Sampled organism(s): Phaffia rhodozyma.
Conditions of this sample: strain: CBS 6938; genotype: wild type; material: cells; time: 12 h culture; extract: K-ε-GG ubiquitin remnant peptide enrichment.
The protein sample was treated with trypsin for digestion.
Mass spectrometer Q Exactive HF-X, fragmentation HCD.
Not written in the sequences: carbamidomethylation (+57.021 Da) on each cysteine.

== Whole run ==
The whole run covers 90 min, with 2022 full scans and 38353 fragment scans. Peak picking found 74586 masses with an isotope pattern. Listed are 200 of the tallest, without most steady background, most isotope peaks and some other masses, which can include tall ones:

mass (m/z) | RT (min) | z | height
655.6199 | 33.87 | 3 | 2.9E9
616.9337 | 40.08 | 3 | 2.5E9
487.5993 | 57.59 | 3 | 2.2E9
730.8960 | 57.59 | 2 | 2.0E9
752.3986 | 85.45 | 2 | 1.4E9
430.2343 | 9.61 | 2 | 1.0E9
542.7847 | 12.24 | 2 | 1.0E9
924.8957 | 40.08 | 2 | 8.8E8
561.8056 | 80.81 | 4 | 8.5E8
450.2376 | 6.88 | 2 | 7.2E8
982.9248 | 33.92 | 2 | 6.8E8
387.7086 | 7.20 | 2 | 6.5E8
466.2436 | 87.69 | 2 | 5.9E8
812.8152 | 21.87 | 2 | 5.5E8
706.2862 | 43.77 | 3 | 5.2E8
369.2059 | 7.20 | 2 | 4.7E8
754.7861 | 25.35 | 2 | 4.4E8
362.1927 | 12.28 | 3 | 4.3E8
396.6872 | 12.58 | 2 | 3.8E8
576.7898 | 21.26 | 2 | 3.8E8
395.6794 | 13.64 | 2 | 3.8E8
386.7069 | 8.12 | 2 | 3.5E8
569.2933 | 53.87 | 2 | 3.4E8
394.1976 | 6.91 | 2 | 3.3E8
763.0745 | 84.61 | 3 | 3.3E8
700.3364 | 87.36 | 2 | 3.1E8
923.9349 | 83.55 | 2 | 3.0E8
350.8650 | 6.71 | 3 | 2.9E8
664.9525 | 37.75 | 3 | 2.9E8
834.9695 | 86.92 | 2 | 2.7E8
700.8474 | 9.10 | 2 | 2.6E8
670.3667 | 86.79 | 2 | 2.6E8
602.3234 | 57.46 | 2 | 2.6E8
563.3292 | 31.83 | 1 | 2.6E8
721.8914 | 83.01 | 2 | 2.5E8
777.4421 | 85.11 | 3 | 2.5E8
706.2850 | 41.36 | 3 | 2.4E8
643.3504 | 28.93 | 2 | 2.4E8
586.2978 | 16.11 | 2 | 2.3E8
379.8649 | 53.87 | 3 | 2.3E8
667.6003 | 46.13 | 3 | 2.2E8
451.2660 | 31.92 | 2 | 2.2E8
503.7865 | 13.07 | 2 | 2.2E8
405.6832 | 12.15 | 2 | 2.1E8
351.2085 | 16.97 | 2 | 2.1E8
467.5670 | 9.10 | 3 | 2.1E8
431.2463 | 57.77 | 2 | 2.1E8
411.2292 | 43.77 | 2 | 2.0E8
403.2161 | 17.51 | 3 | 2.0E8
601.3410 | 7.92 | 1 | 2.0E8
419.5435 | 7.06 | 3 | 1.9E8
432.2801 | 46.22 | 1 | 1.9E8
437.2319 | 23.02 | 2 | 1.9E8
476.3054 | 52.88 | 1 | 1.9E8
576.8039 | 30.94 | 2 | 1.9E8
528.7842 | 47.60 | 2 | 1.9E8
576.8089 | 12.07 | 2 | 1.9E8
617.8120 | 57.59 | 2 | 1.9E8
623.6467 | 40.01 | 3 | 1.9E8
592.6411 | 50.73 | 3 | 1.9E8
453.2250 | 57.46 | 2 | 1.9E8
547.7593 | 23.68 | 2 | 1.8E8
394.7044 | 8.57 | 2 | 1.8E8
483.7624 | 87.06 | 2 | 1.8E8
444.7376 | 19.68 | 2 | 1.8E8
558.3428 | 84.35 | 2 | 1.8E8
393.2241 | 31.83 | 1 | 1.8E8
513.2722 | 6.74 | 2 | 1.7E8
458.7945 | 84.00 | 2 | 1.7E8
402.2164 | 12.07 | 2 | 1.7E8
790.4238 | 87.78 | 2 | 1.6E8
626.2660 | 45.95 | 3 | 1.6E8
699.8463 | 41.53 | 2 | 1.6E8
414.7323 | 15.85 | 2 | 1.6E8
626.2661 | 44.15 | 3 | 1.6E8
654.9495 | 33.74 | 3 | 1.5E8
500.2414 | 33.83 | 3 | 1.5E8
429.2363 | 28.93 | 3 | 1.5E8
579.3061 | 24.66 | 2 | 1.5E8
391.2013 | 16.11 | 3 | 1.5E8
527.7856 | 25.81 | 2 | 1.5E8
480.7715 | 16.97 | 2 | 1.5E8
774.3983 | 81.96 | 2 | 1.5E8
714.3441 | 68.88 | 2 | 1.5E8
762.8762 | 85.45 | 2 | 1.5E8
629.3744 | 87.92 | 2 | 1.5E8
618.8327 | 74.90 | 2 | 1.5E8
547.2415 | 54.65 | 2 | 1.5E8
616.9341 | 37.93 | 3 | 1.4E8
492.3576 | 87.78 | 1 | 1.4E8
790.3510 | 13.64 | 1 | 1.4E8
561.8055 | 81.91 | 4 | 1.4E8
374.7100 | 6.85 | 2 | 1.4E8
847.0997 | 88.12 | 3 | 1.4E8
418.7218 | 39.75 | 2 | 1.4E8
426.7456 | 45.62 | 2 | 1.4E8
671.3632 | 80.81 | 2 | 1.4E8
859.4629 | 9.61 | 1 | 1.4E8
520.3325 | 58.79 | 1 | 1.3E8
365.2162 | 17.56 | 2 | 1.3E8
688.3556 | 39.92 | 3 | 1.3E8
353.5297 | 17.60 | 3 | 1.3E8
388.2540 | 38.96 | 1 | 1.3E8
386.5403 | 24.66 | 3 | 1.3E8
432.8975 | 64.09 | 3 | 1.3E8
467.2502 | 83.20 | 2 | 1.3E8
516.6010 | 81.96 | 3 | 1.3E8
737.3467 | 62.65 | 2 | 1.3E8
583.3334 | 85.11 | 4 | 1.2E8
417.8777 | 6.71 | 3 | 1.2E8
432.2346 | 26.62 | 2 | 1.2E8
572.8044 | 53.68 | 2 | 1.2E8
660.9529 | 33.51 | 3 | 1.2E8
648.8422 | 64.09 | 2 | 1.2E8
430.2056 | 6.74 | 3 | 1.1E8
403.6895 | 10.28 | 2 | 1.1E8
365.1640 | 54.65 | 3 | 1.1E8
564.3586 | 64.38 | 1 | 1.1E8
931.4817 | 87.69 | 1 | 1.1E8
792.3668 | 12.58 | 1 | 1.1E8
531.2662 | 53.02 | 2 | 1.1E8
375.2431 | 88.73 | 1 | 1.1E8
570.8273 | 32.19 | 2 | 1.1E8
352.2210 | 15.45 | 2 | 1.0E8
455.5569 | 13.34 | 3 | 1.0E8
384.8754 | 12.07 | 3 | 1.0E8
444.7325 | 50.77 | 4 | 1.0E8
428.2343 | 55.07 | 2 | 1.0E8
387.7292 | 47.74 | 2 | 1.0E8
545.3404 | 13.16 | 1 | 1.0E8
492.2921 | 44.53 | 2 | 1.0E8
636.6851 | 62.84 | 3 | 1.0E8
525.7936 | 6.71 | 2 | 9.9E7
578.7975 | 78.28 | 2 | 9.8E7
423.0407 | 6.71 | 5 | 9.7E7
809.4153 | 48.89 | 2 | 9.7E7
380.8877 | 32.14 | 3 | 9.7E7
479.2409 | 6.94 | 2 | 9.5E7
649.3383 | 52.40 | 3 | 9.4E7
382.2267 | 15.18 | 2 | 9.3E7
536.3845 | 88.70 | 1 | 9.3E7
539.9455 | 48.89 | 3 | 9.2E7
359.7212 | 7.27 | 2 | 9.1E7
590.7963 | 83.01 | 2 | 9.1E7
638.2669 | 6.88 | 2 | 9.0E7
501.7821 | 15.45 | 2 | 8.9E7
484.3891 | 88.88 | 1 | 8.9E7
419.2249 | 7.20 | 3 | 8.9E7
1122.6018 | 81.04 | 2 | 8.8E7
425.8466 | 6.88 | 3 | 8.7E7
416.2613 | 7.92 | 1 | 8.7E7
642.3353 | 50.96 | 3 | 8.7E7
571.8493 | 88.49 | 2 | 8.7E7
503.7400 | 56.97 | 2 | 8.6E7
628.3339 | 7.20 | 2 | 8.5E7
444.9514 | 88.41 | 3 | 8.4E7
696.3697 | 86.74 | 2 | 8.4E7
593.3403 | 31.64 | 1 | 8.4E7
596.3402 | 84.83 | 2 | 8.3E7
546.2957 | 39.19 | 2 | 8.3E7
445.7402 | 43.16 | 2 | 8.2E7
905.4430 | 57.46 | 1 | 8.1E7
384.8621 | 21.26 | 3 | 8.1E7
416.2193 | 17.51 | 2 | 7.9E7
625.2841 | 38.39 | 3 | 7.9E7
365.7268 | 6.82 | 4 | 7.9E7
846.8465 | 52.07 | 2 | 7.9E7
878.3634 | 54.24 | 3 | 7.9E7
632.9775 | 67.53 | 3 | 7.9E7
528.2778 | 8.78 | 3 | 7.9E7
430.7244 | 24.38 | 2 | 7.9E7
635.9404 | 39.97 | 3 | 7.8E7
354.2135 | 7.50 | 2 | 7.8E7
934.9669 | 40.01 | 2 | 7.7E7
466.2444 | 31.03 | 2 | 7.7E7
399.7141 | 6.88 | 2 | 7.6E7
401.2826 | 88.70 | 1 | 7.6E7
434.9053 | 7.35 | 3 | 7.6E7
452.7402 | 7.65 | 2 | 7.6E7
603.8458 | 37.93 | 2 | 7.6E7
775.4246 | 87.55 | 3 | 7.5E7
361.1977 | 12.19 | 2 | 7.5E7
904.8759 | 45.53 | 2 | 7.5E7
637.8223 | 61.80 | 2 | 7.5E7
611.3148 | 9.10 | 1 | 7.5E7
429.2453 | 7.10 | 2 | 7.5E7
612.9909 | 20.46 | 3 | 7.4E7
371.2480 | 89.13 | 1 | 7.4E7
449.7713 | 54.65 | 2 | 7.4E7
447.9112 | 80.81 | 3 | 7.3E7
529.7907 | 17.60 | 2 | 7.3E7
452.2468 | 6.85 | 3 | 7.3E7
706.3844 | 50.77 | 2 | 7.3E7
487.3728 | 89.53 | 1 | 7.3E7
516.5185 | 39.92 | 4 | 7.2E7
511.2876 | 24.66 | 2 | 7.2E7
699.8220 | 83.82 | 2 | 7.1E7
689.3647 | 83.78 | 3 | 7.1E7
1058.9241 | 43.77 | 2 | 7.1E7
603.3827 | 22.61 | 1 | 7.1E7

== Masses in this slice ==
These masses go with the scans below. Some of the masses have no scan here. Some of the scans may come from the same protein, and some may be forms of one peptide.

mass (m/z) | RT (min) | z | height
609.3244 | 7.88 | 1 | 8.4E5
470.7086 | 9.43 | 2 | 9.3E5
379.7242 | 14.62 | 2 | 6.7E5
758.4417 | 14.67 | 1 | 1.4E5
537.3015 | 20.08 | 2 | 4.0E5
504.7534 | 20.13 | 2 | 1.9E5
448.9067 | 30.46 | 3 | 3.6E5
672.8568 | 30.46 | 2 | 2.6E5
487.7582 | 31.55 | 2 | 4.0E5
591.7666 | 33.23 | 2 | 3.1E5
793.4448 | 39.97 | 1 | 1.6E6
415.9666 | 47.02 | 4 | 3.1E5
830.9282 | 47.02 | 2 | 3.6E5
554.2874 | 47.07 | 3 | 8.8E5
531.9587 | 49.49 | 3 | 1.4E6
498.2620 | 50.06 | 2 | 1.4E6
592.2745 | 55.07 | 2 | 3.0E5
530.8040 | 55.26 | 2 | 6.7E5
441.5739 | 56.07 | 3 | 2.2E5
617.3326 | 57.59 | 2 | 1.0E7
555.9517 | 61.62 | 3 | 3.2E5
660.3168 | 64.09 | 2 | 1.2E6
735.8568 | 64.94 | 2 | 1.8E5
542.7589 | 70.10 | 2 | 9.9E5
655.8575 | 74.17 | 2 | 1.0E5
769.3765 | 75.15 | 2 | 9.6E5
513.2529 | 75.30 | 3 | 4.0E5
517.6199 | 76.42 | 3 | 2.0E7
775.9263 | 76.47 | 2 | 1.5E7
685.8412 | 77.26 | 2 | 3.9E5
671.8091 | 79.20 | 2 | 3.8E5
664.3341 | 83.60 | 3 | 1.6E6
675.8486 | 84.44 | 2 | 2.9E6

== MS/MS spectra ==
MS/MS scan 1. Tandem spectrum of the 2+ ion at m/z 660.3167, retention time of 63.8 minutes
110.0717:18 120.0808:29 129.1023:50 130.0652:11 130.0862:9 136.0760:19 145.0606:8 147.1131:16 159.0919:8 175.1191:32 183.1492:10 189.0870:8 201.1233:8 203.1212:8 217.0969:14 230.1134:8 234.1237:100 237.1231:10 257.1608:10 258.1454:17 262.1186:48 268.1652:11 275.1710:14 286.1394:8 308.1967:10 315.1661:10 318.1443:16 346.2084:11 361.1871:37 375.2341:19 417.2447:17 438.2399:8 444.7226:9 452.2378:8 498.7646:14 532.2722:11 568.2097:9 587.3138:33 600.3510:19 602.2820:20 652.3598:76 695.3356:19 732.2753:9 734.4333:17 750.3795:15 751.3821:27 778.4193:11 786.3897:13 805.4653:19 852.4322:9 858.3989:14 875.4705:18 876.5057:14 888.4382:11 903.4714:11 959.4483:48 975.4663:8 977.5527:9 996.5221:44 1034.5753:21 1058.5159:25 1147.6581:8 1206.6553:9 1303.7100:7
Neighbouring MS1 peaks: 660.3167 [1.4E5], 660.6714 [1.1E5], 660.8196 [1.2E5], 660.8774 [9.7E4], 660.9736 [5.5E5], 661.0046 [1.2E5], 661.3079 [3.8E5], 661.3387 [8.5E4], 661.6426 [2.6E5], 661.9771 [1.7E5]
Proposed peptide: NFVTYYDAAQK
Certainty: near certain, 99%
From: V-type proton ATPase catalytic subunit A (A0A0F7SJ71, Phaffia rhodozyma)
Annotated peaks:
120.0808	imm(F)
129.1023	y1-H2O
130.0862	y1-NH3
136.0760	imm(Y)
147.1131	y1
234.1237	a2
257.1608	y2-H2O
258.1454	y2-NH3
262.1186	b2
275.1710	y2
346.2084	y3
361.1871	b3
417.2447	y4
532.2722	y5
695.3356	y6
858.3989	y7
959.4483	y8
1058.5159	y9

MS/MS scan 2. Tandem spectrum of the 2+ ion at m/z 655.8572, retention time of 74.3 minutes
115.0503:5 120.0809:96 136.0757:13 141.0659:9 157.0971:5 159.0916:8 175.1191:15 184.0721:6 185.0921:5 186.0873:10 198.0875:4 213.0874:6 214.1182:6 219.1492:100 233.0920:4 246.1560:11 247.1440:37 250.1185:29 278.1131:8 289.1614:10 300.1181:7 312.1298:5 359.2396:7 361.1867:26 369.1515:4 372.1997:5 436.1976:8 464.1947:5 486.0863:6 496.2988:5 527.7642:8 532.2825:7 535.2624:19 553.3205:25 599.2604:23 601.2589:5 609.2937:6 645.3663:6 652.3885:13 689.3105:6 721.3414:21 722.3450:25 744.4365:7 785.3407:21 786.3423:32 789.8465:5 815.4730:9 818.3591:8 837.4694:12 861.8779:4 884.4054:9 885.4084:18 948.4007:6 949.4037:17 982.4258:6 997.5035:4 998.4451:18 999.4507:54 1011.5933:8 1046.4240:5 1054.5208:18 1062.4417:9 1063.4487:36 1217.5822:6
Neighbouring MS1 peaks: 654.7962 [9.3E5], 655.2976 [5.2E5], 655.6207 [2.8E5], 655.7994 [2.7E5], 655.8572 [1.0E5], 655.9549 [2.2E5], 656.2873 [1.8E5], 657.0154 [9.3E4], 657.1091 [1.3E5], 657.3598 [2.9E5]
Proposed peptide: SPDPVAVLGSVNR
Certainty: very likely, 90%
From: -domain-containing protein (A0A0F7STP6, Phaffia rhodozyma)
Annotated peaks:
157.0971	a2
175.1191	y1
185.0921	b2
289.1614	y2
300.1181	b3
532.2825	y5
645.3663	y6
744.4365	y7
815.4730	y8
1011.5933	y10
Probable co-eluting peptide: GGAGSGGGSCYGCGQVGHLAR (3+), giving b2 115.0503, b3 186.0873, y2 246.1560, y3 359.2396, y4 496.2988, y5 553.3205, y6 652.3885, y8 837.4694, y9 997.5035, y10 1054.5208, y11 1217.5822

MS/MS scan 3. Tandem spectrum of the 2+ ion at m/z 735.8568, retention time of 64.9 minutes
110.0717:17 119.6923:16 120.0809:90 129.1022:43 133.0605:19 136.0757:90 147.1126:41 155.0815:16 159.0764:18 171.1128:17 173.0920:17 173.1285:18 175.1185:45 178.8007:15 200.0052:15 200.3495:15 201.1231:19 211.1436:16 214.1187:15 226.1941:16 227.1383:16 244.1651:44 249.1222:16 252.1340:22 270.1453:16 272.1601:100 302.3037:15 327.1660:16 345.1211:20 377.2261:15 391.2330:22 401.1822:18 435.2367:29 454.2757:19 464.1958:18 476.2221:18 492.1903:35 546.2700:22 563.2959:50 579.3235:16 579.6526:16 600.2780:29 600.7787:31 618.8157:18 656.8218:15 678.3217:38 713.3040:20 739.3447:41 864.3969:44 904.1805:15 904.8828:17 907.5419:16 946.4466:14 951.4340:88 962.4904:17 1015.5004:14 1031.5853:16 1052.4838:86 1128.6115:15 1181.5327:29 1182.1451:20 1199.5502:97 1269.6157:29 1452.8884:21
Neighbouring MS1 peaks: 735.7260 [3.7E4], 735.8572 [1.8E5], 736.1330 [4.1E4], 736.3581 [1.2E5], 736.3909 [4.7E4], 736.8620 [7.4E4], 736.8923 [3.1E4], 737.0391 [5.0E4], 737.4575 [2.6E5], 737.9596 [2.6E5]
Proposed peptide: TGIFTSWDQCKK
Certainty: near certain, 99%
From: V-type proton ATPase catalytic subunit A (A0A0F7SJ71, Phaffia rhodozyma)
Annotated peaks:
120.0809	imm(F)
129.1022	y1-H2O
147.1126	y1
159.0764	b2
171.1128	internal GI
244.1651	a3
249.1222	internal FT
272.1601	b3
435.2367	y3
476.2221	y7++
546.2700	y4-NH3
563.2959	y4
600.2780	y9++
600.7787	y9++ M+1
656.8218	y10++
678.3217	y5
864.3969	y6
951.4340	y7
1052.4838	y8
1181.5327	y9-H2O
1199.5502	y9

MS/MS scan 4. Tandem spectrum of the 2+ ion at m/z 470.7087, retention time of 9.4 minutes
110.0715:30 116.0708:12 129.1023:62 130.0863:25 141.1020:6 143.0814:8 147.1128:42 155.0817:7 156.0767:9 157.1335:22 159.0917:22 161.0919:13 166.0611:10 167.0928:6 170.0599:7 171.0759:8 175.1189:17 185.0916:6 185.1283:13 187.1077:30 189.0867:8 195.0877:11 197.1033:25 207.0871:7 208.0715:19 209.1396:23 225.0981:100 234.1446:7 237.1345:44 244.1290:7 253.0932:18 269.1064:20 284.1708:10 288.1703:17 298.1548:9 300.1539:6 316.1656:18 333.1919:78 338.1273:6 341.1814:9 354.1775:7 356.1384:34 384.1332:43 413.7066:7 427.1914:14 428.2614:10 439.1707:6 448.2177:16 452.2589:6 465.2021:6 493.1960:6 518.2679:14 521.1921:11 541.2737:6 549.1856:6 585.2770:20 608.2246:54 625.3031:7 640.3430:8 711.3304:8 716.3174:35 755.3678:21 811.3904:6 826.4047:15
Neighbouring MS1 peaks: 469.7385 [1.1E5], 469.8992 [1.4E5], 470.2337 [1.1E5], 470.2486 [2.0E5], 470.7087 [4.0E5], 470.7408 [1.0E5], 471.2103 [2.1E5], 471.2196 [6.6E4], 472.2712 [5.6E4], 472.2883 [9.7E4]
Proposed peptide: SHMHDWK
Certainty: near certain, 99%
From: -domain-containing protein (A0A0F7STP6, Phaffia rhodozyma)
Annotated peaks:
110.0715	imm(H)
129.1023	y1-H2O
130.0863	y1-NH3
147.1128	y1
159.0917	imm(W)
197.1033	a2
207.0871	b2-H2O
225.0981	b2
253.0932	internal HD
269.1064	internal HM
316.1656	y2-NH3
333.1919	y2
338.1273	b3-H2O
356.1384	b3
384.1332	internal MHD
427.1914	y6++
439.1707	internal HDW
448.2177	y3
465.2021	a4
493.1960	b4
521.1921	internal HMHD
585.2770	y4
608.2246	b5
716.3174	y5

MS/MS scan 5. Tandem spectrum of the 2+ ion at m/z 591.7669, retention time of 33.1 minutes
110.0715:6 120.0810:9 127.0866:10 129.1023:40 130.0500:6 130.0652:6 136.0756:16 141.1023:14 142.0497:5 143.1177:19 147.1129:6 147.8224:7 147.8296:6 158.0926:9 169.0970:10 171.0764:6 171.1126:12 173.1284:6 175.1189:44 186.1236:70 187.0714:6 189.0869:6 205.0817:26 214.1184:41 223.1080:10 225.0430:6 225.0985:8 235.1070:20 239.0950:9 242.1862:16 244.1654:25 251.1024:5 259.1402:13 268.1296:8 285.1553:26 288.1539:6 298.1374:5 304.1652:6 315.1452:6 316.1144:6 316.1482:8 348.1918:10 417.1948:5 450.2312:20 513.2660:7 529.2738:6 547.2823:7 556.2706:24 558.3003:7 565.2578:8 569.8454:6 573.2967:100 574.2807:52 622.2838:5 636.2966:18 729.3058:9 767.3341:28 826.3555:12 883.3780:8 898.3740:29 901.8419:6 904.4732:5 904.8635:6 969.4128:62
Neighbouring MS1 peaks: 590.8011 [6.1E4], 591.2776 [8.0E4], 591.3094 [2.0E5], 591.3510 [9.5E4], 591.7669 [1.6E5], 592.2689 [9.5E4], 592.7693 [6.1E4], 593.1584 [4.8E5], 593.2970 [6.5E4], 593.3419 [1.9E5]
Proposed peptide: NVAMMADSTSR
Certainty: near certain, 99%
From: V-type proton ATPase catalytic subunit A (A0A0F7SJ71, Phaffia rhodozyma)
Annotated peaks:
158.0926	y1-NH3
175.1189	y1
186.1236	a2
214.1184	b2
268.1296	b3-NH3
285.1553	b3
450.2312	y4
565.2578	y5
636.2966	y6
767.3341	y7
898.3740	y8
969.4128	y9

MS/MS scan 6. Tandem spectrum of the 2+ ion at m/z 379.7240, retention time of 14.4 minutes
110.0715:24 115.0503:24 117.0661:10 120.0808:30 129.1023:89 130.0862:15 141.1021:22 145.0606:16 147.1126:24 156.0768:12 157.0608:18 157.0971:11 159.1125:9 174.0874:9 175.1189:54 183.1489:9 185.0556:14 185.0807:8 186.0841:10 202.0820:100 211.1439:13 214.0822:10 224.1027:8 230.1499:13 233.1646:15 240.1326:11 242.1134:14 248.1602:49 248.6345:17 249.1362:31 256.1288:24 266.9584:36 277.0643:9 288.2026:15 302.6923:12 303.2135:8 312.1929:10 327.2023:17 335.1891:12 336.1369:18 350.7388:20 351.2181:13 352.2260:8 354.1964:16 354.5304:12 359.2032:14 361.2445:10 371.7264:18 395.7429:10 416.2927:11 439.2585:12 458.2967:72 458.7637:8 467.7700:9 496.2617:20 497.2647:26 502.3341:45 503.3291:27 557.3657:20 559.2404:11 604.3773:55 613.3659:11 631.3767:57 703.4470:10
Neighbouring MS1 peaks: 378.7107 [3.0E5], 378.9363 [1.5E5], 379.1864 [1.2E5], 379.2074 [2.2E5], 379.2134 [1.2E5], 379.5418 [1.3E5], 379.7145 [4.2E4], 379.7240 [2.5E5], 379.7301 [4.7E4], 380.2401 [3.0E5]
Proposed peptide: SNVPITK
Certainty: near certain, 99%
From: -domain-containing protein (A0A0F7STP6, Phaffia rhodozyma)
Annotated peaks:
129.1023	y1-H2O
130.0862	y1-NH3
147.1126	y1
174.0874	a2
185.0556	b2-NH3
202.0820	b2
230.1499	y2-H2O
248.1602	y2
312.1929	internal PIT
327.2023	y6-H2O++
361.2445	y3
458.2967	y4
557.3657	y5

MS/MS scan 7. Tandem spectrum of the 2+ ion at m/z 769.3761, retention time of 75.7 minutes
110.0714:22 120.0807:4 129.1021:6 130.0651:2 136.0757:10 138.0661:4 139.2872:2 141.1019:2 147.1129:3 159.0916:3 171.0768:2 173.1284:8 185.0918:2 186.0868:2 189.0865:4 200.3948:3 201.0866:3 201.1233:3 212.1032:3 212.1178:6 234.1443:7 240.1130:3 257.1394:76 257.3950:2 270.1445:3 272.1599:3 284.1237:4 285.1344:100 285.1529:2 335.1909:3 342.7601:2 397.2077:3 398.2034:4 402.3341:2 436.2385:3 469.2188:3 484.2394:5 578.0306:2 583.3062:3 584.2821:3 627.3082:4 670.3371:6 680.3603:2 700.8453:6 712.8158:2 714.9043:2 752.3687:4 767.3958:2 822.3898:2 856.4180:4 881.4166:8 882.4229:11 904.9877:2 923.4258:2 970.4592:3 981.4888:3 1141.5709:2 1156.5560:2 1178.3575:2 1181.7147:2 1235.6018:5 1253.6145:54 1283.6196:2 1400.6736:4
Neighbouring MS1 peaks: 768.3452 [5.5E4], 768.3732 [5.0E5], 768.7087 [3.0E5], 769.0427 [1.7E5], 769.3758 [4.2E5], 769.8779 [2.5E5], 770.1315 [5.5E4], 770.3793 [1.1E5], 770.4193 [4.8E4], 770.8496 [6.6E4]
Proposed peptide: HFPSVNWSVSYSK
Certainty: near certain, 99%
From: V-type proton ATPase catalytic subunit A (A0A0F7SJ71, Phaffia rhodozyma)
Annotated peaks:
110.0714	imm(H)
120.0807	imm(F)
129.1021	y1-H2O
136.0757	imm(Y)
147.1129	y1
159.0916	imm(W)
185.0918	internal PS
234.1443	y2
257.1394	a2
285.1344	b2
397.2077	y3
398.2034	internal PSVN
469.2188	b4
484.2394	y4
583.3062	y5
584.2821	internal PSVNW
627.3082	y11++
670.3371	y6
700.8453	y12++
856.4180	y7
970.4592	y8
1156.5560	y10
1235.6018	y11-H2O
1253.6145	y11
1400.6736	y12

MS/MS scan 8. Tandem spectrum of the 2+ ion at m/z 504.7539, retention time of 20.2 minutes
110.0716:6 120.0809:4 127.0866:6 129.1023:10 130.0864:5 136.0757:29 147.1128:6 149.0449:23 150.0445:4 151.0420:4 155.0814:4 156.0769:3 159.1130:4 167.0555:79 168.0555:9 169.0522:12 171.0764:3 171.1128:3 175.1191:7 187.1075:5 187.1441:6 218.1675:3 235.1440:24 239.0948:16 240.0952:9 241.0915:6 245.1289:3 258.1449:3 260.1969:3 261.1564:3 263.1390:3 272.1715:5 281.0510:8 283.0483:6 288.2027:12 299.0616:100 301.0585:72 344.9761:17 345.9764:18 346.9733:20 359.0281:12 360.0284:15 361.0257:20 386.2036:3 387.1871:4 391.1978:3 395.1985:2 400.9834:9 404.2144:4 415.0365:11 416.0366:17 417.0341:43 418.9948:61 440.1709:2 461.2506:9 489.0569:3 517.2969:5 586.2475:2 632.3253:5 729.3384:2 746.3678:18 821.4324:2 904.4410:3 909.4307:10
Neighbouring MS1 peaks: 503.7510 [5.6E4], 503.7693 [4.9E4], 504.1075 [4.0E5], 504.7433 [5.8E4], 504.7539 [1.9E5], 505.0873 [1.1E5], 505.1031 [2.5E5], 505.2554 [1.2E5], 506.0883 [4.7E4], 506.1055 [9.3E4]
Proposed peptide: VYNDIQEK
Certainty: near certain, 99%
From: V-type proton ATPase catalytic subunit A (A0A0F7SJ71, Phaffia rhodozyma)
Annotated peaks:
129.1023	y1-H2O
130.0864	y1-NH3
136.0757	imm(Y)
147.1128	y1
235.1440	a2
245.1289	b2-H2O
258.1449	y2-H2O
263.1390	b2
386.2036	y3-H2O
387.1871	y3-NH3
404.2144	y3
517.2969	y4
632.3253	y5
729.3384	y6-NH3
746.3678	y6
909.4307	y7

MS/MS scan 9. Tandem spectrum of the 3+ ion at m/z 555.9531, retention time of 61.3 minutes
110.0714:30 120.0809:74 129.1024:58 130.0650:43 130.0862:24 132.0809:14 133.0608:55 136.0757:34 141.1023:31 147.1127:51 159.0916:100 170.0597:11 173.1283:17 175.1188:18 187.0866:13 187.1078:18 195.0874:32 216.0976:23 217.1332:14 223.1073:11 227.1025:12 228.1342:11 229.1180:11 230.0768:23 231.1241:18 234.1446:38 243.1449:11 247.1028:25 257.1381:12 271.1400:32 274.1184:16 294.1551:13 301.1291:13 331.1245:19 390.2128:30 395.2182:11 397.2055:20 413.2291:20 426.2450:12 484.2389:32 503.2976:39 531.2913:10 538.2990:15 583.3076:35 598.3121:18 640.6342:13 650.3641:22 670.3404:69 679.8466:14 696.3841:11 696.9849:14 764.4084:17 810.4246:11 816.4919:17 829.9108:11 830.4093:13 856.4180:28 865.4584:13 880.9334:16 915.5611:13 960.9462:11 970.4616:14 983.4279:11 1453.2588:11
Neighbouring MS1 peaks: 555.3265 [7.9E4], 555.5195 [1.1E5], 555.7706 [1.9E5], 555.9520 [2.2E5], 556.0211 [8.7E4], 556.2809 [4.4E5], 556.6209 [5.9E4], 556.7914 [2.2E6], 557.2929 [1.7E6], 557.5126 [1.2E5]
Against scan 7, the neutral mass is about 128.10 Da heavier. Recurring here: that scan's y1, y2, y3, y4, y5, y6, y7 and y8. Moved by the same mass: scan 7's b2 to 413.2291 (b3 here).
Proposed peptide: KHFPSVNWSVSYSK
Certainty: near certain, 99%
From: V-type proton ATPase catalytic subunit A (A0A0F7SJ71, Phaffia rhodozyma)
Annotated peaks:
110.0714	imm(H)
120.0809	imm(F)
129.1024	y1-H2O
130.0862	y1-NH3
136.0757	imm(Y)
147.1127	y1
159.0916	imm(W)
187.1078	internal SV
234.1446	y2
274.1184	internal WS
301.1291	internal NW
395.2182	b3-H2O
397.2055	y3
413.2291	b3
484.2389	y4
583.3076	y5
670.3404	y6
696.3841	b6
810.4246	b7
856.4180	y7
970.4616	y8

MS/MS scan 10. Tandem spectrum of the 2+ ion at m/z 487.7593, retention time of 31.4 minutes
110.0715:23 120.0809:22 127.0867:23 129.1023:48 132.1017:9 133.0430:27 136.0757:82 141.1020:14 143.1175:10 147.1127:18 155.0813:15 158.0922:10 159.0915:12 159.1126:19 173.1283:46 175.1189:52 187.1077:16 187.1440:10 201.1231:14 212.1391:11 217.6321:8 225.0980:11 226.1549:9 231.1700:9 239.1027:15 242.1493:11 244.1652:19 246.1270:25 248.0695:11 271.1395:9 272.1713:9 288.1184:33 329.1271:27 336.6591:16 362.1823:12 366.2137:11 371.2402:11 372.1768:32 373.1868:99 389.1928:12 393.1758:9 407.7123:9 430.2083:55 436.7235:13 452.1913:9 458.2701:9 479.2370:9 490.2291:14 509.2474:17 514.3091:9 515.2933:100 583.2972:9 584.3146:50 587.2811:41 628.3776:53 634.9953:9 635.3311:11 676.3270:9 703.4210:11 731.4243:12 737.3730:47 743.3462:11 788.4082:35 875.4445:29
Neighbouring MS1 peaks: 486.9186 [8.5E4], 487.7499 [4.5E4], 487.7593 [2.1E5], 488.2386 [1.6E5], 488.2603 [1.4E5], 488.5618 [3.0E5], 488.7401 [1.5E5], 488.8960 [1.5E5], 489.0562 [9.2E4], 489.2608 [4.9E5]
Proposed peptide: VSCLGSPVR
Certainty: near certain, 99%
From: V-type proton ATPase catalytic subunit A (A0A0F7SJ71, Phaffia rhodozyma)
Annotated peaks:
133.0430	imm(C(cam))
158.0922	y1-NH3
159.1126	a2
175.1189	y1
187.1077	b2
329.1271	b3-H2O
371.2402	y3
458.2701	y4
515.2933	y5
628.3776	y6
788.4082	y7
875.4445	y8

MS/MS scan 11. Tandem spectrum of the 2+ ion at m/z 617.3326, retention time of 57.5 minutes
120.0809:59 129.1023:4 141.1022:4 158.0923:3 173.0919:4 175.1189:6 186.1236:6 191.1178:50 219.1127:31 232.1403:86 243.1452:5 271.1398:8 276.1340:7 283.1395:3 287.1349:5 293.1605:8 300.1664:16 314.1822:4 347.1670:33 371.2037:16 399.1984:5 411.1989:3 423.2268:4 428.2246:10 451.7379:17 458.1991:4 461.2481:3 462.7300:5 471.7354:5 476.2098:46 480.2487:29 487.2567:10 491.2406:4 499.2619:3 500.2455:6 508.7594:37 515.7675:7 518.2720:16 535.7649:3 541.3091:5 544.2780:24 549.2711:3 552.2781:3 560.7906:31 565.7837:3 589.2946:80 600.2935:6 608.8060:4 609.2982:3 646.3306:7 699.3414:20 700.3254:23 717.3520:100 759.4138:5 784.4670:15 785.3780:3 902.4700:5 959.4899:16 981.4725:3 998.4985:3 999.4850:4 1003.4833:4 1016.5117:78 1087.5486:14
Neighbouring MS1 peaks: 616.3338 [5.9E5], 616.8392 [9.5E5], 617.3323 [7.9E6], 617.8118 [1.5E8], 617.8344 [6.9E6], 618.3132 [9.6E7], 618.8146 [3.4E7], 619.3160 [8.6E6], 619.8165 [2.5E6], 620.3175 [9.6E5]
Proposed peptide: TANYPLLTGQR
Certainty: very likely, 90%
From: V-type proton ATPase catalytic subunit A (A0A0F7SJ71, Phaffia rhodozyma)
Annotated peaks:
158.0923	y1-NH3
173.0919	b2
175.1189	y1
287.1349	b3
461.2481	y4
784.4670	y7

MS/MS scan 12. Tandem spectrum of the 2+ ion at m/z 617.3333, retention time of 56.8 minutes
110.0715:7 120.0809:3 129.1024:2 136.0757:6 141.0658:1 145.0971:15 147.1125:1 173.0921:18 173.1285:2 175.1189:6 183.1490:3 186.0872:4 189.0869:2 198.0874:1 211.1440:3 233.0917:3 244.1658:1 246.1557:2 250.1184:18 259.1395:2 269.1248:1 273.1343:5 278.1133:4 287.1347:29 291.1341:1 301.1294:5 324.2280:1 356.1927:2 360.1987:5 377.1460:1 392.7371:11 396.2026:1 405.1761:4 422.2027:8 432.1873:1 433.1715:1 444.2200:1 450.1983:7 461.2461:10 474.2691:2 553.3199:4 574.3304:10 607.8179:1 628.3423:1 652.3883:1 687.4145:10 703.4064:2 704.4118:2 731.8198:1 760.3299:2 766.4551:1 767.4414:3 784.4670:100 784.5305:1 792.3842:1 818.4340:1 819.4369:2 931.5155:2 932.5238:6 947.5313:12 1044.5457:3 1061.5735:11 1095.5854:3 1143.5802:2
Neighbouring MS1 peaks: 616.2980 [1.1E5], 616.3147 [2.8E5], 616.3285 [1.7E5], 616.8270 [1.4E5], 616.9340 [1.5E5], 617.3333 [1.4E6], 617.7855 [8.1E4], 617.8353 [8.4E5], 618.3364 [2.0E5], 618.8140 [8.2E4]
The same precursor as scan 11. Recurring here: that scan's b2, b3, y1, y4 and y7.
Proposed peptide: TANYPLLTGQR
Certainty: near certain, 99%
From: V-type proton ATPase catalytic subunit A (A0A0F7SJ71, Phaffia rhodozyma)
Annotated peaks:
136.0757	imm(Y)
145.0971	a2
173.0921	b2
175.1189	y1
183.1490	internal PL-CO
186.0872	internal AN
211.1440	internal PL
250.1184	internal NY-CO
259.1395	a3
269.1248	b3-H2O
278.1133	internal NY
287.1347	b3
324.2280	internal PLL
360.1987	y3
392.7371	y7++
422.2027	a4
432.1873	b4-H2O
433.1715	b4-NH3
444.2200	y4-NH3
450.1983	b4
461.2461	y4
474.2691	y8++
574.3304	y5
687.4145	y6
766.4551	y7-H2O
767.4414	y7-NH3
784.4670	y7
947.5313	y8
1044.5457	y9-NH3
1061.5735	y9

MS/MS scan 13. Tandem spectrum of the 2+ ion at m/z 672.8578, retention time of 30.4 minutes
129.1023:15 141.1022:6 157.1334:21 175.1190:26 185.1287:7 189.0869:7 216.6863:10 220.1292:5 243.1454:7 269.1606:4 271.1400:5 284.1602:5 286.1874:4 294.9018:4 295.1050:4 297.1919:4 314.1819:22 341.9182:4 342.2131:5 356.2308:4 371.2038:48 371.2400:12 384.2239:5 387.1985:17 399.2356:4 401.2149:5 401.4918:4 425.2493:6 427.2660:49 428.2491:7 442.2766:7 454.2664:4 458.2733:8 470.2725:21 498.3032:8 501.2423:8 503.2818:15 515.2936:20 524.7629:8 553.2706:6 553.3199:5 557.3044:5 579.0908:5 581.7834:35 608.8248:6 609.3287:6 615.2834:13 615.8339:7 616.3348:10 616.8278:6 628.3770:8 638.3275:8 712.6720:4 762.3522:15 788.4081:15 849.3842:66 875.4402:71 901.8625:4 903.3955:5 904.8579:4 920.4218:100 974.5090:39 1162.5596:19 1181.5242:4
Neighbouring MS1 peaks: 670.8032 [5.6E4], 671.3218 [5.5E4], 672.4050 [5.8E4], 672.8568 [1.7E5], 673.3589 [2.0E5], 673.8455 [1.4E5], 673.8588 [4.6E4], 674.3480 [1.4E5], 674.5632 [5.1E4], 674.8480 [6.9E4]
Compared with scan 10, this peptide measures about 370.20 Da heavier. The peaks in common include scan 10's y1, y3, y4, y5, y6, y7 and y8. Shifted by that mass: that scan's b2 to 557.3044 (b5 here).
Proposed peptide: AGK[GG]VSCLGSPVR
Certainty: near certain, 99%
From: V-type proton ATPase catalytic subunit A (A0A0F7SJ71, Phaffia rhodozyma)
Annotated peaks:
175.1190	y1
284.1602	internal SPV
371.2038	b3
371.2400	y3
399.2356	internal GK[GG]V
442.2766	a4
458.2733	y4
470.2725	b4
515.2936	y5
557.3044	b5
608.8248	y10++
609.3287	y10++ M+1
628.3770	y6
788.4081	y7
875.4402	y8
974.5090	y9

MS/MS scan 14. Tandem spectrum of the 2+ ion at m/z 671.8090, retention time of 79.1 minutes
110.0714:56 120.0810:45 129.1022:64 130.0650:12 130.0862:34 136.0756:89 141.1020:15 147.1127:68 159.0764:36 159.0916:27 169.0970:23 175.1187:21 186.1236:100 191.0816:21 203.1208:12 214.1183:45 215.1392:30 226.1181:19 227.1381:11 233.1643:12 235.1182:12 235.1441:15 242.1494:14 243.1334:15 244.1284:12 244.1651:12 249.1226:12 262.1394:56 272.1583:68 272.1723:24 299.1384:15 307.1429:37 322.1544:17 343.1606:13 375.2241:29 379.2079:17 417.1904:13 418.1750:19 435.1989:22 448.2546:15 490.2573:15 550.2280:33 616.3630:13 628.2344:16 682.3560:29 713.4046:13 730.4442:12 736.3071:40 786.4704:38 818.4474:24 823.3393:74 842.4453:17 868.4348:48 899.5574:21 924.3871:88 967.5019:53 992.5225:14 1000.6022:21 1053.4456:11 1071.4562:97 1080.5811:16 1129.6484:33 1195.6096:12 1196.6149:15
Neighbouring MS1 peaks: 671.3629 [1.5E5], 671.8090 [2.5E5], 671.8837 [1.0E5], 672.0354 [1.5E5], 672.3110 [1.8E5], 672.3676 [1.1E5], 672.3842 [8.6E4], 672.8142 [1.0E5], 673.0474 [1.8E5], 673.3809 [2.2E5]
Relative to scan 3, this peptide measures about 128.10 Da lighter. The peaks in common include that scan's b2, b3 and y1. Moved by the same mass: scan 3's y3 to 307.1429 (y2 here), y4 to 435.1989 (y3 here), y5 to 550.2280 (y4 here), y6 to 736.3071 (y5 here), y7 to 823.3393 (y6 here).
Proposed peptide: TGIFTSWDQCK
Certainty: near certain, 99%
From: V-type proton ATPase catalytic subunit A (A0A0F7SJ71, Phaffia rhodozyma)
Annotated peaks:
120.0810	imm(F)
129.1022	y1-H2O
130.0862	y1-NH3
147.1127	y1
159.0764	b2
159.0916	imm(W)
244.1651	a3
272.1583	b3
307.1429	y2
417.1904	y3-H2O
418.1750	y3-NH3
435.1989	y3
550.2280	y4
736.3071	y5
823.3393	y6
924.3871	y7
1053.4456	y8-H2O
1071.4562	y8
Probable co-eluting peptide: NVETLGLVQIEK (2+), giving b2 214.1183, b3 343.1606, y5 616.3630, y7 786.4704, y8 899.5574, y9 1000.6022, y10 1129.6484

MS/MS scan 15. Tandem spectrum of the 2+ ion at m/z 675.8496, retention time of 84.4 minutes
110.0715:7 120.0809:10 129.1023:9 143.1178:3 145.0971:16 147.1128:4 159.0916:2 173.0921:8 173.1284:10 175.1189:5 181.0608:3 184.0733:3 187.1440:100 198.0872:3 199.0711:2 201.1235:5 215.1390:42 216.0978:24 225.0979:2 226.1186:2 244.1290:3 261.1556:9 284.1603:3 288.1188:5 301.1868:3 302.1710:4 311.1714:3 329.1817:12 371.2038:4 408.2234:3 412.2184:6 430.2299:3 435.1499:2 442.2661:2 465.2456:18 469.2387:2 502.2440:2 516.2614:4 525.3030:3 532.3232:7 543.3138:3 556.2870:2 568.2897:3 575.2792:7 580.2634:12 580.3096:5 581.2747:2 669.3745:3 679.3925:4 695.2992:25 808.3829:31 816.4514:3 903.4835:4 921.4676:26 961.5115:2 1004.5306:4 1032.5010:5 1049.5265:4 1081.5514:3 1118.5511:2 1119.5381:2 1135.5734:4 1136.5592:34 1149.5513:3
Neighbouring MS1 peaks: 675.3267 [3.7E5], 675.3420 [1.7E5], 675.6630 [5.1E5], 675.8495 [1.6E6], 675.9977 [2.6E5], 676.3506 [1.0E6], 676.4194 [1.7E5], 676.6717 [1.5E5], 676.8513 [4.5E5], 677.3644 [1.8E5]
Proposed peptide: TLSQLIDDGFNK
Certainty: near certain, 99%
From: -domain-containing protein (A0A0F7STP6, Phaffia rhodozyma)
Annotated peaks:
120.0809	imm(F)
129.1023	y1-H2O
147.1128	y1
173.1284	internal LS-CO
187.1440	a2
198.0872	internal SQ-H2O
201.1235	internal LS
215.1390	b2
216.0978	internal SQ
244.1290	y2-NH3
261.1556	y2
284.1603	b3-H2O
302.1710	b3
311.1714	internal LSQ-H2O
329.1817	internal LSQ
408.2234	y3
412.2184	b4-H2O
430.2299	b4
435.1499	internal DDGF
442.2661	internal LSQL
465.2456	y4
516.2614	y9-H2O++
525.3030	b5-H2O
543.3138	b5
695.2992	y6
808.3829	y7
921.4676	y8
1032.5010	y9-NH3
1049.5265	y9
1118.5511	y10-H2O
1119.5381	y10-NH3
1136.5592	y10

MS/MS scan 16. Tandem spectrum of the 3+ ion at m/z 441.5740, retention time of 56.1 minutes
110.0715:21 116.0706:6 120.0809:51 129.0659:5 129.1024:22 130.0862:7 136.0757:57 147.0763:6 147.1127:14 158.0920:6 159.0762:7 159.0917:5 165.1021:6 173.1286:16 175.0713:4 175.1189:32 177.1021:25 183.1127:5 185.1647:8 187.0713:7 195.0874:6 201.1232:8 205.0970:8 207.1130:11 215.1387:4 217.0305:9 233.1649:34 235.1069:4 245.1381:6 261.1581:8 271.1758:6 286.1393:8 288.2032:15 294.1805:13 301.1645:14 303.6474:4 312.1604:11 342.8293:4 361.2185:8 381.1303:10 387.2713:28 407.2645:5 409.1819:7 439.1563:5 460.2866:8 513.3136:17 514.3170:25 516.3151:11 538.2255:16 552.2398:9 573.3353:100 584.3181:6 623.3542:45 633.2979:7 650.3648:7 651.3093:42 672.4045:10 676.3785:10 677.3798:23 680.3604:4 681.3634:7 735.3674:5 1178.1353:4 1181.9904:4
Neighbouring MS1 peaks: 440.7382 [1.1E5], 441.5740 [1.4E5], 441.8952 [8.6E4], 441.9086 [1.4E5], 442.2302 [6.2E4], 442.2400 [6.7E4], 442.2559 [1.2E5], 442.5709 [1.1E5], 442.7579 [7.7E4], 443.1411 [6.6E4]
Proposed peptide: VGHDELVGEVIR
Certainty: near certain, 99%
From: V-type proton ATPase catalytic subunit A (A0A0F7SJ71, Phaffia rhodozyma)
Annotated peaks:
110.0715	imm(H)
129.1024	a2
158.0920	y1-NH3
175.1189	y1
205.0970	b4++
271.1758	y2-NH3
286.1393	internal VGE
288.2032	y2
387.2713	y3
409.1819	b4
439.1563	internal GHDE
516.3151	y4
538.2255	b5
573.3353	y5
633.2979	b6-H2O
651.3093	b6
672.4045	y6

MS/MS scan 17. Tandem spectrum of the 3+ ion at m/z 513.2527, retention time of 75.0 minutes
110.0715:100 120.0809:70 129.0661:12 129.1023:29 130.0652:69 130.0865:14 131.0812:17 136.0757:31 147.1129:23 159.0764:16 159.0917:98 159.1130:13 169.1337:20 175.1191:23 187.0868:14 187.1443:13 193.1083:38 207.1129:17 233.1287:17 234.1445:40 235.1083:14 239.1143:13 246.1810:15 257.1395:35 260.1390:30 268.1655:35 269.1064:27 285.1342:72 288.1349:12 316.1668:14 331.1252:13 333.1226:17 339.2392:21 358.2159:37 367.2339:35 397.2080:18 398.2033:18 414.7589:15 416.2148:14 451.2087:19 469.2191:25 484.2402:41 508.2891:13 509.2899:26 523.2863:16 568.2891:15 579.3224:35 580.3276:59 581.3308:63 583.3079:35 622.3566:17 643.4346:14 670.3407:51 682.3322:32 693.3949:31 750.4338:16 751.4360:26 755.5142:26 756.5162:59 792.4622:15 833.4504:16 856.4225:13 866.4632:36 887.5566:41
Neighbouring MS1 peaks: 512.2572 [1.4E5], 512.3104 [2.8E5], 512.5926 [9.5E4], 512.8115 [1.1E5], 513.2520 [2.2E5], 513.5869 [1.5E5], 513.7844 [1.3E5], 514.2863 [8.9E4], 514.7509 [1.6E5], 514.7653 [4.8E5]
Same neutral mass as scan 7, in a different charge state. Shared peaks include scan 7's b4, y1, y2, y3, y4, y5, y6 and y7.
Proposed peptide: HFPSVNWSVSYSK
Certainty: near certain, 99%
From: V-type proton ATPase catalytic subunit A (A0A0F7SJ71, Phaffia rhodozyma)
Annotated peaks:
110.0715	imm(H)
120.0809	imm(F)
129.1023	y1-H2O
130.0865	y1-NH3
136.0757	imm(Y)
147.1129	y1
159.0917	imm(W)
234.1445	y2
257.1395	a2
285.1342	b2
397.2080	y3
398.2033	internal PSVN
451.2087	b4-H2O
469.2191	b4
484.2402	y4
568.2891	b5
583.3079	y5
670.3407	y6
682.3322	b6
856.4225	y7

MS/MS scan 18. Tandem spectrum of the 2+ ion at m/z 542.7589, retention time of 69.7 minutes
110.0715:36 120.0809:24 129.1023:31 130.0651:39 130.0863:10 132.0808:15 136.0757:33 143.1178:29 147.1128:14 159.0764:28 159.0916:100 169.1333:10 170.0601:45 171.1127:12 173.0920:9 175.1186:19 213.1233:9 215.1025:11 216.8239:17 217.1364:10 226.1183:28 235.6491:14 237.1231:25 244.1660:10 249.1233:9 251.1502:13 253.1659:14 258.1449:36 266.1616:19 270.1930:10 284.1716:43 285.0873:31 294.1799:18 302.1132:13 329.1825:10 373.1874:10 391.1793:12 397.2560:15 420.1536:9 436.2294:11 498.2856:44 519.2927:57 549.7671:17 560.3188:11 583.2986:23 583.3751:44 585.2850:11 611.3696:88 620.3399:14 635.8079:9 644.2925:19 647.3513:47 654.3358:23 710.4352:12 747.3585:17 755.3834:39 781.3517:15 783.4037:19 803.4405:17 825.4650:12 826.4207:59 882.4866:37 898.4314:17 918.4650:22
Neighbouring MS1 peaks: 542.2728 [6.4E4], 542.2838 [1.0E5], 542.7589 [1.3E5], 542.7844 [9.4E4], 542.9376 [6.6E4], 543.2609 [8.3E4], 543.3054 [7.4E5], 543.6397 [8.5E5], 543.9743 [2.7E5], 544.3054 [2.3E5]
Proposed peptide: WDYTPQFK
Certainty: near certain, 99%
From: V-type proton ATPase catalytic subunit A (A0A0F7SJ71, Phaffia rhodozyma)
Annotated peaks:
120.0809	imm(F)
129.1023	y1-H2O
130.0863	y1-NH3
136.0757	imm(Y)
147.1128	y1
159.0916	imm(W)
294.1799	y2
302.1132	b2
373.1874	internal PQF
519.2927	y4
620.3399	y5
783.4037	y6
898.4314	y7
Probable co-eluting peptide: LRPMIVDGVSYLHK (3+), giving b2 270.1930, y2 284.1716, y3 397.2560, b4 498.2856, y4 560.3188, b5 611.3696, y5 647.3513, b6 710.4352, y7 803.4405, b7 825.4650, b8 882.4866, y8 918.4650

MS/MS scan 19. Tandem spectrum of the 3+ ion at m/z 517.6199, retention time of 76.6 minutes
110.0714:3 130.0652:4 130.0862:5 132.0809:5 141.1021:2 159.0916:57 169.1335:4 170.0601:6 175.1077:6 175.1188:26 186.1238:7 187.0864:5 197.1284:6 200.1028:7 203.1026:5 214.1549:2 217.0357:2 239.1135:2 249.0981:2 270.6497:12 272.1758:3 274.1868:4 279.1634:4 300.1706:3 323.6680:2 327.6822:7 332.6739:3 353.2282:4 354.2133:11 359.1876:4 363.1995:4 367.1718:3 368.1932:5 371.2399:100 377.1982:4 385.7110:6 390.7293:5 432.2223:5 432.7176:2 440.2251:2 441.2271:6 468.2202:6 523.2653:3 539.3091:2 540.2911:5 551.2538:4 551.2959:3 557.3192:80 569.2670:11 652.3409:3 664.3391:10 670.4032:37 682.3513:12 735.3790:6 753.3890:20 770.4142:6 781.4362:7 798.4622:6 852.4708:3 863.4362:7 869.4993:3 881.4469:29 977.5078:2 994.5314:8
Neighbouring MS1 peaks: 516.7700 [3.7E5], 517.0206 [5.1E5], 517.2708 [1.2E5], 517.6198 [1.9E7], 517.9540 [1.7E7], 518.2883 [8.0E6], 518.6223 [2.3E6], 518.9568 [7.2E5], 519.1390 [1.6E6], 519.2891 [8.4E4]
Proposed peptide: TTQHTLAQIWPVR
Certainty: near certain, 99%
From: V-type proton ATPase catalytic subunit A (A0A0F7SJ71, Phaffia rhodozyma)
Annotated peaks:
110.0714	imm(H)
159.0916	imm(W)
169.1335	internal PV-CO
175.1077	a2
175.1188	y1
186.1238	y3++
197.1284	internal PV
200.1028	internal AQ
203.1026	b2
239.1135	internal HT
270.6497	y4-NH3++
272.1758	internal IW-CO
274.1868	y2
279.1634	y4++
300.1706	internal IW
332.6739	b6-H2O++
353.2282	y3-H2O
354.2133	y3-NH3
367.1718	internal TQH
368.1932	b7-H2O++
371.2399	y3
377.1982	b7++
432.2223	b8-H2O++
432.7176	b8-NH3++
440.2251	a4
441.2271	b8++
468.2202	b4
539.3091	y4-H2O
540.2911	y4-NH3
551.2538	b5-H2O
557.3192	y4
569.2670	b5
664.3391	b6-H2O
670.4032	y5
682.3513	b6
735.3790	b7-H2O
753.3890	b7
781.4362	y6-NH3
798.4622	y6
852.4708	y7-NH3
863.4362	b8-H2O
869.4993	y7
881.4469	b8
977.5078	b9-NH3
994.5314	b9

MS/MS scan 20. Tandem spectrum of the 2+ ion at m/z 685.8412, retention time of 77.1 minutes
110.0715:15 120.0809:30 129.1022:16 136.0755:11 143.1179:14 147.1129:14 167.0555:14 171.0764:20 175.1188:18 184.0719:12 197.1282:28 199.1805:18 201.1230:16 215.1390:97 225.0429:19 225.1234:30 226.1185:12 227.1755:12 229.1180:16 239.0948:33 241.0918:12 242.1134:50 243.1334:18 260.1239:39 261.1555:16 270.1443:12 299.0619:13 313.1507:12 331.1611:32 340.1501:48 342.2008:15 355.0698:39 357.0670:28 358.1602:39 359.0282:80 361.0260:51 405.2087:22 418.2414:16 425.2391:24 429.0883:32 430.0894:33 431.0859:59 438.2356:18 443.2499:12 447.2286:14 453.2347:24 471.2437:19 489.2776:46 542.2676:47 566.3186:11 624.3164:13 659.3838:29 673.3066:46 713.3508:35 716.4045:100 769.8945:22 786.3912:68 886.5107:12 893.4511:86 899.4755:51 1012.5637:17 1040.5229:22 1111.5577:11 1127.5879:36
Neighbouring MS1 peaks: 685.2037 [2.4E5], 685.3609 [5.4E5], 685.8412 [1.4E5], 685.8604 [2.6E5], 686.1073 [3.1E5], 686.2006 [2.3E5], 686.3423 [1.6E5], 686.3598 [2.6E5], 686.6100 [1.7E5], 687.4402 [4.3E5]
Proposed peptide: STAAFPTAWYQK
Certainty: near certain, 99%
From: V-type proton ATPase catalytic subunit A (A0A0F7SJ71, Phaffia rhodozyma)
Annotated peaks:
120.0809	imm(F)
129.1022	y1-H2O
136.0755	imm(Y)
147.1129	y1
171.0764	b2-H2O
242.1134	b3-H2O
260.1239	b3
313.1507	b4-H2O
331.1611	b4
438.2356	y3
447.2286	y7++
624.3164	y4
893.4511	y7
1040.5229	y8
1111.5577	y9

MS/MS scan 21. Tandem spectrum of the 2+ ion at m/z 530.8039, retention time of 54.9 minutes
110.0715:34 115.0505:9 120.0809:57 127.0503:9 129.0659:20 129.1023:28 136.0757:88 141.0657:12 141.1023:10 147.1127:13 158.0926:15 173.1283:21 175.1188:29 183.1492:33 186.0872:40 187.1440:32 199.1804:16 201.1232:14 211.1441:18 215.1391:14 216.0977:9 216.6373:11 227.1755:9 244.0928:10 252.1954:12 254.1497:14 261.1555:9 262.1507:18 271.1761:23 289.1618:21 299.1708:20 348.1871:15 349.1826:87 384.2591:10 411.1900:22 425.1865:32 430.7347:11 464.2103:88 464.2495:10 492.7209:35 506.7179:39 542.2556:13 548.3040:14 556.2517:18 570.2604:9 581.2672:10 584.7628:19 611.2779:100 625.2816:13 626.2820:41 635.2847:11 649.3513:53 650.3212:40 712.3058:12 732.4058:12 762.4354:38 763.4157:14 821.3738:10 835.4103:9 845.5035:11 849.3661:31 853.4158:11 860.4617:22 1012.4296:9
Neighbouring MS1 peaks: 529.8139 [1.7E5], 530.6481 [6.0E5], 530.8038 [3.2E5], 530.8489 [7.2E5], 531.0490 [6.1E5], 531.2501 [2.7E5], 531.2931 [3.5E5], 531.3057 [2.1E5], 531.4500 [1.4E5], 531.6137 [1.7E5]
Proposed peptide: GGALLTSLSNK
Certainty: very likely, 90%
From: -domain-containing protein (A0A0F7STP6, Phaffia rhodozyma)
Annotated peaks:
115.0505	b2
129.1023	y1-H2O
147.1127	y1
158.0926	a3
186.0872	b3
261.1555	y2
271.1761	a4
299.1708	b4
348.1871	y3
548.3040	y5
649.3513	y6
762.4354	y7

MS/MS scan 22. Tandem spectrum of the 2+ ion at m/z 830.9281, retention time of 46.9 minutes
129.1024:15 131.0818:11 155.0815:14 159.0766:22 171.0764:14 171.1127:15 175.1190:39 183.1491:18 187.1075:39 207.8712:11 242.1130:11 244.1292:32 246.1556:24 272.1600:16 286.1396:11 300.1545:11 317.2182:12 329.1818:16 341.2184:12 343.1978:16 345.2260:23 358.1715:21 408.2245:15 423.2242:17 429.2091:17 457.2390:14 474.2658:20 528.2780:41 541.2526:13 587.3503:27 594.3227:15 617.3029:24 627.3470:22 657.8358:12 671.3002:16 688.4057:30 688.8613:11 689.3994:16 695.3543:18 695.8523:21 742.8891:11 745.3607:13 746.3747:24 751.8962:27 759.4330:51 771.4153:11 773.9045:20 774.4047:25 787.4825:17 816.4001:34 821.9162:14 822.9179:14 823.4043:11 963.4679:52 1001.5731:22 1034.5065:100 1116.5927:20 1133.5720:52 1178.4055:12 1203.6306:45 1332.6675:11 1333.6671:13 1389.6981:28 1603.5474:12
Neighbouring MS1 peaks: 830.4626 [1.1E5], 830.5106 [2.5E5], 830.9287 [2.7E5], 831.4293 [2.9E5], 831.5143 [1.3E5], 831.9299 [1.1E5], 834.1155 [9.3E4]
Proposed peptide: SALGESDK[GG]ATLEVAR
Certainty: near certain, 99%
From: V-type proton ATPase catalytic subunit A (A0A0F7SJ71, Phaffia rhodozyma)
Annotated peaks:
131.0818	a2
159.0766	b2
175.1190	y1
246.1556	y2
272.1600	b3
300.1545	internal LGE
329.1818	b4
345.2260	y3
429.2091	internal DK[GG]A
457.2390	y4-NH3
474.2658	y4
587.3503	y5
657.8358	y11-H2O++
688.4057	y6
695.3543	y12++
695.8523	y12++ M+1
742.8891	y13-H2O++
751.8962	y13++
759.4330	y7
821.9162	prec-H2O++
1001.5731	y8
1116.5927	y9
1203.6306	y10
1332.6675	y11
1333.6671	y11 M+1
1389.6981	y12

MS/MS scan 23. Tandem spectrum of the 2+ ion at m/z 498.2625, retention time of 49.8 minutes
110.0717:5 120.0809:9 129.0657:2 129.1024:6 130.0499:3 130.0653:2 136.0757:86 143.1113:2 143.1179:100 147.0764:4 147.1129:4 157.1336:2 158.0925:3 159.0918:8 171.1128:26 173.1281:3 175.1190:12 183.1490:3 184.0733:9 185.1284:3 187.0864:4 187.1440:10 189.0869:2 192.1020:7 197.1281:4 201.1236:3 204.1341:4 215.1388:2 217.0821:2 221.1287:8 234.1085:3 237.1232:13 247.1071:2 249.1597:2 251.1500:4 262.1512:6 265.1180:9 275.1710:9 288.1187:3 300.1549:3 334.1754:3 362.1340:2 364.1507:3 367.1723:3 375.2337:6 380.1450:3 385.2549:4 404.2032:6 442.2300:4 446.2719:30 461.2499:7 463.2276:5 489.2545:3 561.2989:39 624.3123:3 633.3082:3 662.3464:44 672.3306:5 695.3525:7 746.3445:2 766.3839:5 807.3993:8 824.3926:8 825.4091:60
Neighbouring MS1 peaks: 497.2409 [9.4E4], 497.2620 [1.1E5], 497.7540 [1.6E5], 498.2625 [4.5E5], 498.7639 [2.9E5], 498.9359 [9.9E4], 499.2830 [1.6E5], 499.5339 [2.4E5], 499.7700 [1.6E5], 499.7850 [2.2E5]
Proposed peptide: GIYTDALSR
Certainty: near certain, 99%
From: V-type proton ATPase catalytic subunit A (A0A0F7SJ71, Phaffia rhodozyma)
Annotated peaks:
136.0757	imm(Y)
143.1179	a2
157.1336	internal AL-CO
158.0925	y1-NH3
171.1128	b2
173.1281	internal LS-CO
175.1190	y1
185.1284	internal AL
189.0869	internal TD-CO
201.1236	internal LS
217.0821	internal TD
237.1232	internal YT-CO
247.1071	internal YT-H2O
262.1512	y2
265.1180	internal YT
288.1187	internal TDA
334.1754	b3
362.1340	internal YTD-H2O
375.2337	y3
380.1450	internal YTD
404.2032	y7-H2O++
446.2719	y4
489.2545	prec-H2O++
561.2989	y5
662.3464	y6
807.3993	y7-H2O
825.4091	y7
Probable co-eluting peptide: AVEAYWAGK (2+), giving y1 147.1129, y2 204.1341, y3 275.1710, b3 300.1549, y4 461.2499, y5 624.3123, y6 695.3525, y7 824.3926

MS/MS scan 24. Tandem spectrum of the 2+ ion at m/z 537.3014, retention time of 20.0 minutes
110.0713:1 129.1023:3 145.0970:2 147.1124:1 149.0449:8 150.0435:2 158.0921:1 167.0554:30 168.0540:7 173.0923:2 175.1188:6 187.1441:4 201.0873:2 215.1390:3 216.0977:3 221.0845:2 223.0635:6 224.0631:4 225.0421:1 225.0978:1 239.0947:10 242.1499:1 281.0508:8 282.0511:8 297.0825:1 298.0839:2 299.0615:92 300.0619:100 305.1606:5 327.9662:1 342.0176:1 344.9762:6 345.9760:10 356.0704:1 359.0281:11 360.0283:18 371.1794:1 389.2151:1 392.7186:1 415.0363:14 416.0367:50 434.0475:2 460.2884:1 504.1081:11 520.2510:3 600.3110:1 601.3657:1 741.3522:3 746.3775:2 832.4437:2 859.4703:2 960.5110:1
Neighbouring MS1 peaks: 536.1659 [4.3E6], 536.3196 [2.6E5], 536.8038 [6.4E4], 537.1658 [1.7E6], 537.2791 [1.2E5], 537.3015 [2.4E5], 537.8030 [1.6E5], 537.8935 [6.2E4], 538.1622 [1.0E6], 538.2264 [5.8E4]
Proposed peptide: no reliable match

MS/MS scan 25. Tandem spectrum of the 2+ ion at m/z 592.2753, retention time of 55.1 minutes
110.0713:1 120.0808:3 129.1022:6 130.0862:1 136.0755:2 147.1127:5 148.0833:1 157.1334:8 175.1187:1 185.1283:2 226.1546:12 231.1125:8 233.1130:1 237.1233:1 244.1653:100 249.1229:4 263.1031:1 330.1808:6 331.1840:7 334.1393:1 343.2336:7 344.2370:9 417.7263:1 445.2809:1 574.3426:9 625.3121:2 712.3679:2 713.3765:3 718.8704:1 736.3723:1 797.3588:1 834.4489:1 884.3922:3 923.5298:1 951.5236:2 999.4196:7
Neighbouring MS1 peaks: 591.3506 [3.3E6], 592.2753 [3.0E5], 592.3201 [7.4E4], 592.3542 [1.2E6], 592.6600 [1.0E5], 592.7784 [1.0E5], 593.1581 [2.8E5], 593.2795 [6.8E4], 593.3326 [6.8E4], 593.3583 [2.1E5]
Proposed peptide: AIDSGDMTFAR
Certainty: very likely, 90%
From: V-type proton ATPase catalytic subunit A (A0A0F7SJ71, Phaffia rhodozyma)
Annotated peaks:
120.0808	imm(F)
157.1334	a2
175.1187	y1
185.1283	b2
625.3121	y5
797.3588	y7
884.3922	y8
999.4196	y9

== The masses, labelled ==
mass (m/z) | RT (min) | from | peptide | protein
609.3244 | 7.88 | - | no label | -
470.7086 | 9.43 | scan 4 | SHMHDWK | -domain-containing protein (A0A0F7STP6)
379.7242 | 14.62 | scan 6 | SNVPITK | -domain-containing protein (A0A0F7STP6)
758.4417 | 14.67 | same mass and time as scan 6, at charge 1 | SNVPITK | -domain-containing protein (A0A0F7STP6)
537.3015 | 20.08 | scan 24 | no label | -
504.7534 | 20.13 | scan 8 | VYNDIQEK | V-type proton ATPase catalytic subunit A (A0A0F7SJ71)
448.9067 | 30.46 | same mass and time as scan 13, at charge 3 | AGK[GG]VSCLGSPVR | V-type proton ATPase catalytic subunit A (A0A0F7SJ71)
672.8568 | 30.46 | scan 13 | AGK[GG]VSCLGSPVR | V-type proton ATPase catalytic subunit A (A0A0F7SJ71)
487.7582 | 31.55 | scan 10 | VSCLGSPVR | V-type proton ATPase catalytic subunit A (A0A0F7SJ71)
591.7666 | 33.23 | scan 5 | NVAMMADSTSR | V-type proton ATPase catalytic subunit A (A0A0F7SJ71)
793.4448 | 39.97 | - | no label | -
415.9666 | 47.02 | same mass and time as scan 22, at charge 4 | SALGESDK[GG]ATLEVAR | V-type proton ATPase catalytic subunit A (A0A0F7SJ71)
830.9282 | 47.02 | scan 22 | SALGESDK[GG]ATLEVAR | V-type proton ATPase catalytic subunit A (A0A0F7SJ71)
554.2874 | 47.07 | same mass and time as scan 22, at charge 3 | SALGESDK[GG]ATLEVAR | V-type proton ATPase catalytic subunit A (A0A0F7SJ71)
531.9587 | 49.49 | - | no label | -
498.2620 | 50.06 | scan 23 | GIYTDALSR | V-type proton ATPase catalytic subunit A (A0A0F7SJ71)
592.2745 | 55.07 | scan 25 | AIDSGDMTFAR | V-type proton ATPase catalytic subunit A (A0A0F7SJ71)
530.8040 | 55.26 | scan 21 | GGALLTSLSNK | -domain-containing protein (A0A0F7STP6)
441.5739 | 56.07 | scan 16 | VGHDELVGEVIR | V-type proton ATPase catalytic subunit A (A0A0F7SJ71)
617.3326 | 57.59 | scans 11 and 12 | TANYPLLTGQR | V-type proton ATPase catalytic subunit A (A0A0F7SJ71)
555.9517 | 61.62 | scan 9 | KHFPSVNWSVSYSK | V-type proton ATPase catalytic subunit A (A0A0F7SJ71)
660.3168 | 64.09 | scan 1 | NFVTYYDAAQK | V-type proton ATPase catalytic subunit A (A0A0F7SJ71)
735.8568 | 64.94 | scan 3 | TGIFTSWDQCKK | V-type proton ATPase catalytic subunit A (A0A0F7SJ71)
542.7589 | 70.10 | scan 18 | WDYTPQFK | V-type proton ATPase catalytic subunit A (A0A0F7SJ71)
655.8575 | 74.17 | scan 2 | SPDPVAVLGSVNR | -domain-containing protein (A0A0F7STP6)
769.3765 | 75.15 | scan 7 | HFPSVNWSVSYSK | V-type proton ATPase catalytic subunit A (A0A0F7SJ71)
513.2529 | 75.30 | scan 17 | HFPSVNWSVSYSK | V-type proton ATPase catalytic subunit A (A0A0F7SJ71)
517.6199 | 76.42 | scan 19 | TTQHTLAQIWPVR | V-type proton ATPase catalytic subunit A (A0A0F7SJ71)
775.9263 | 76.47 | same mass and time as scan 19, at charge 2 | TTQHTLAQIWPVR | V-type proton ATPase catalytic subunit A (A0A0F7SJ71)
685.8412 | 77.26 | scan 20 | STAAFPTAWYQK | V-type proton ATPase catalytic subunit A (A0A0F7SJ71)
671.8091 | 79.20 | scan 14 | TGIFTSWDQCK | V-type proton ATPase catalytic subunit A (A0A0F7SJ71)
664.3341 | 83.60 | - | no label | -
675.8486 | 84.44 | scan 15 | TLSQLIDDGFNK | -domain-containing protein (A0A0F7STP6)

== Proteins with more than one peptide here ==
- Scans 1, 3, 5, 7, 8, 9, 10, 11, 12, 13, 14, 16, 17, 18, 19, 20, 22, 23 and 25: 17 peptides of V-type proton ATPase catalytic subunit A (A0A0F7SJ71, Phaffia rhodozyma). These scans cover residues 50-73, 278-289, 354-362, 366-373, 432-444, 454-464, 576-586, 622-633, 676-689, 732-746, 776-797 and 831-838 of its 844 residues.
- Scans 2, 4, 6, 15 and 21: 5 peptides of -domain-containing protein (A0A0F7STP6, Phaffia rhodozyma). These scans cover residues 631-637, 799-811, 1112-1122, 1245-1256 and 1279-1285 of its 1417 residues.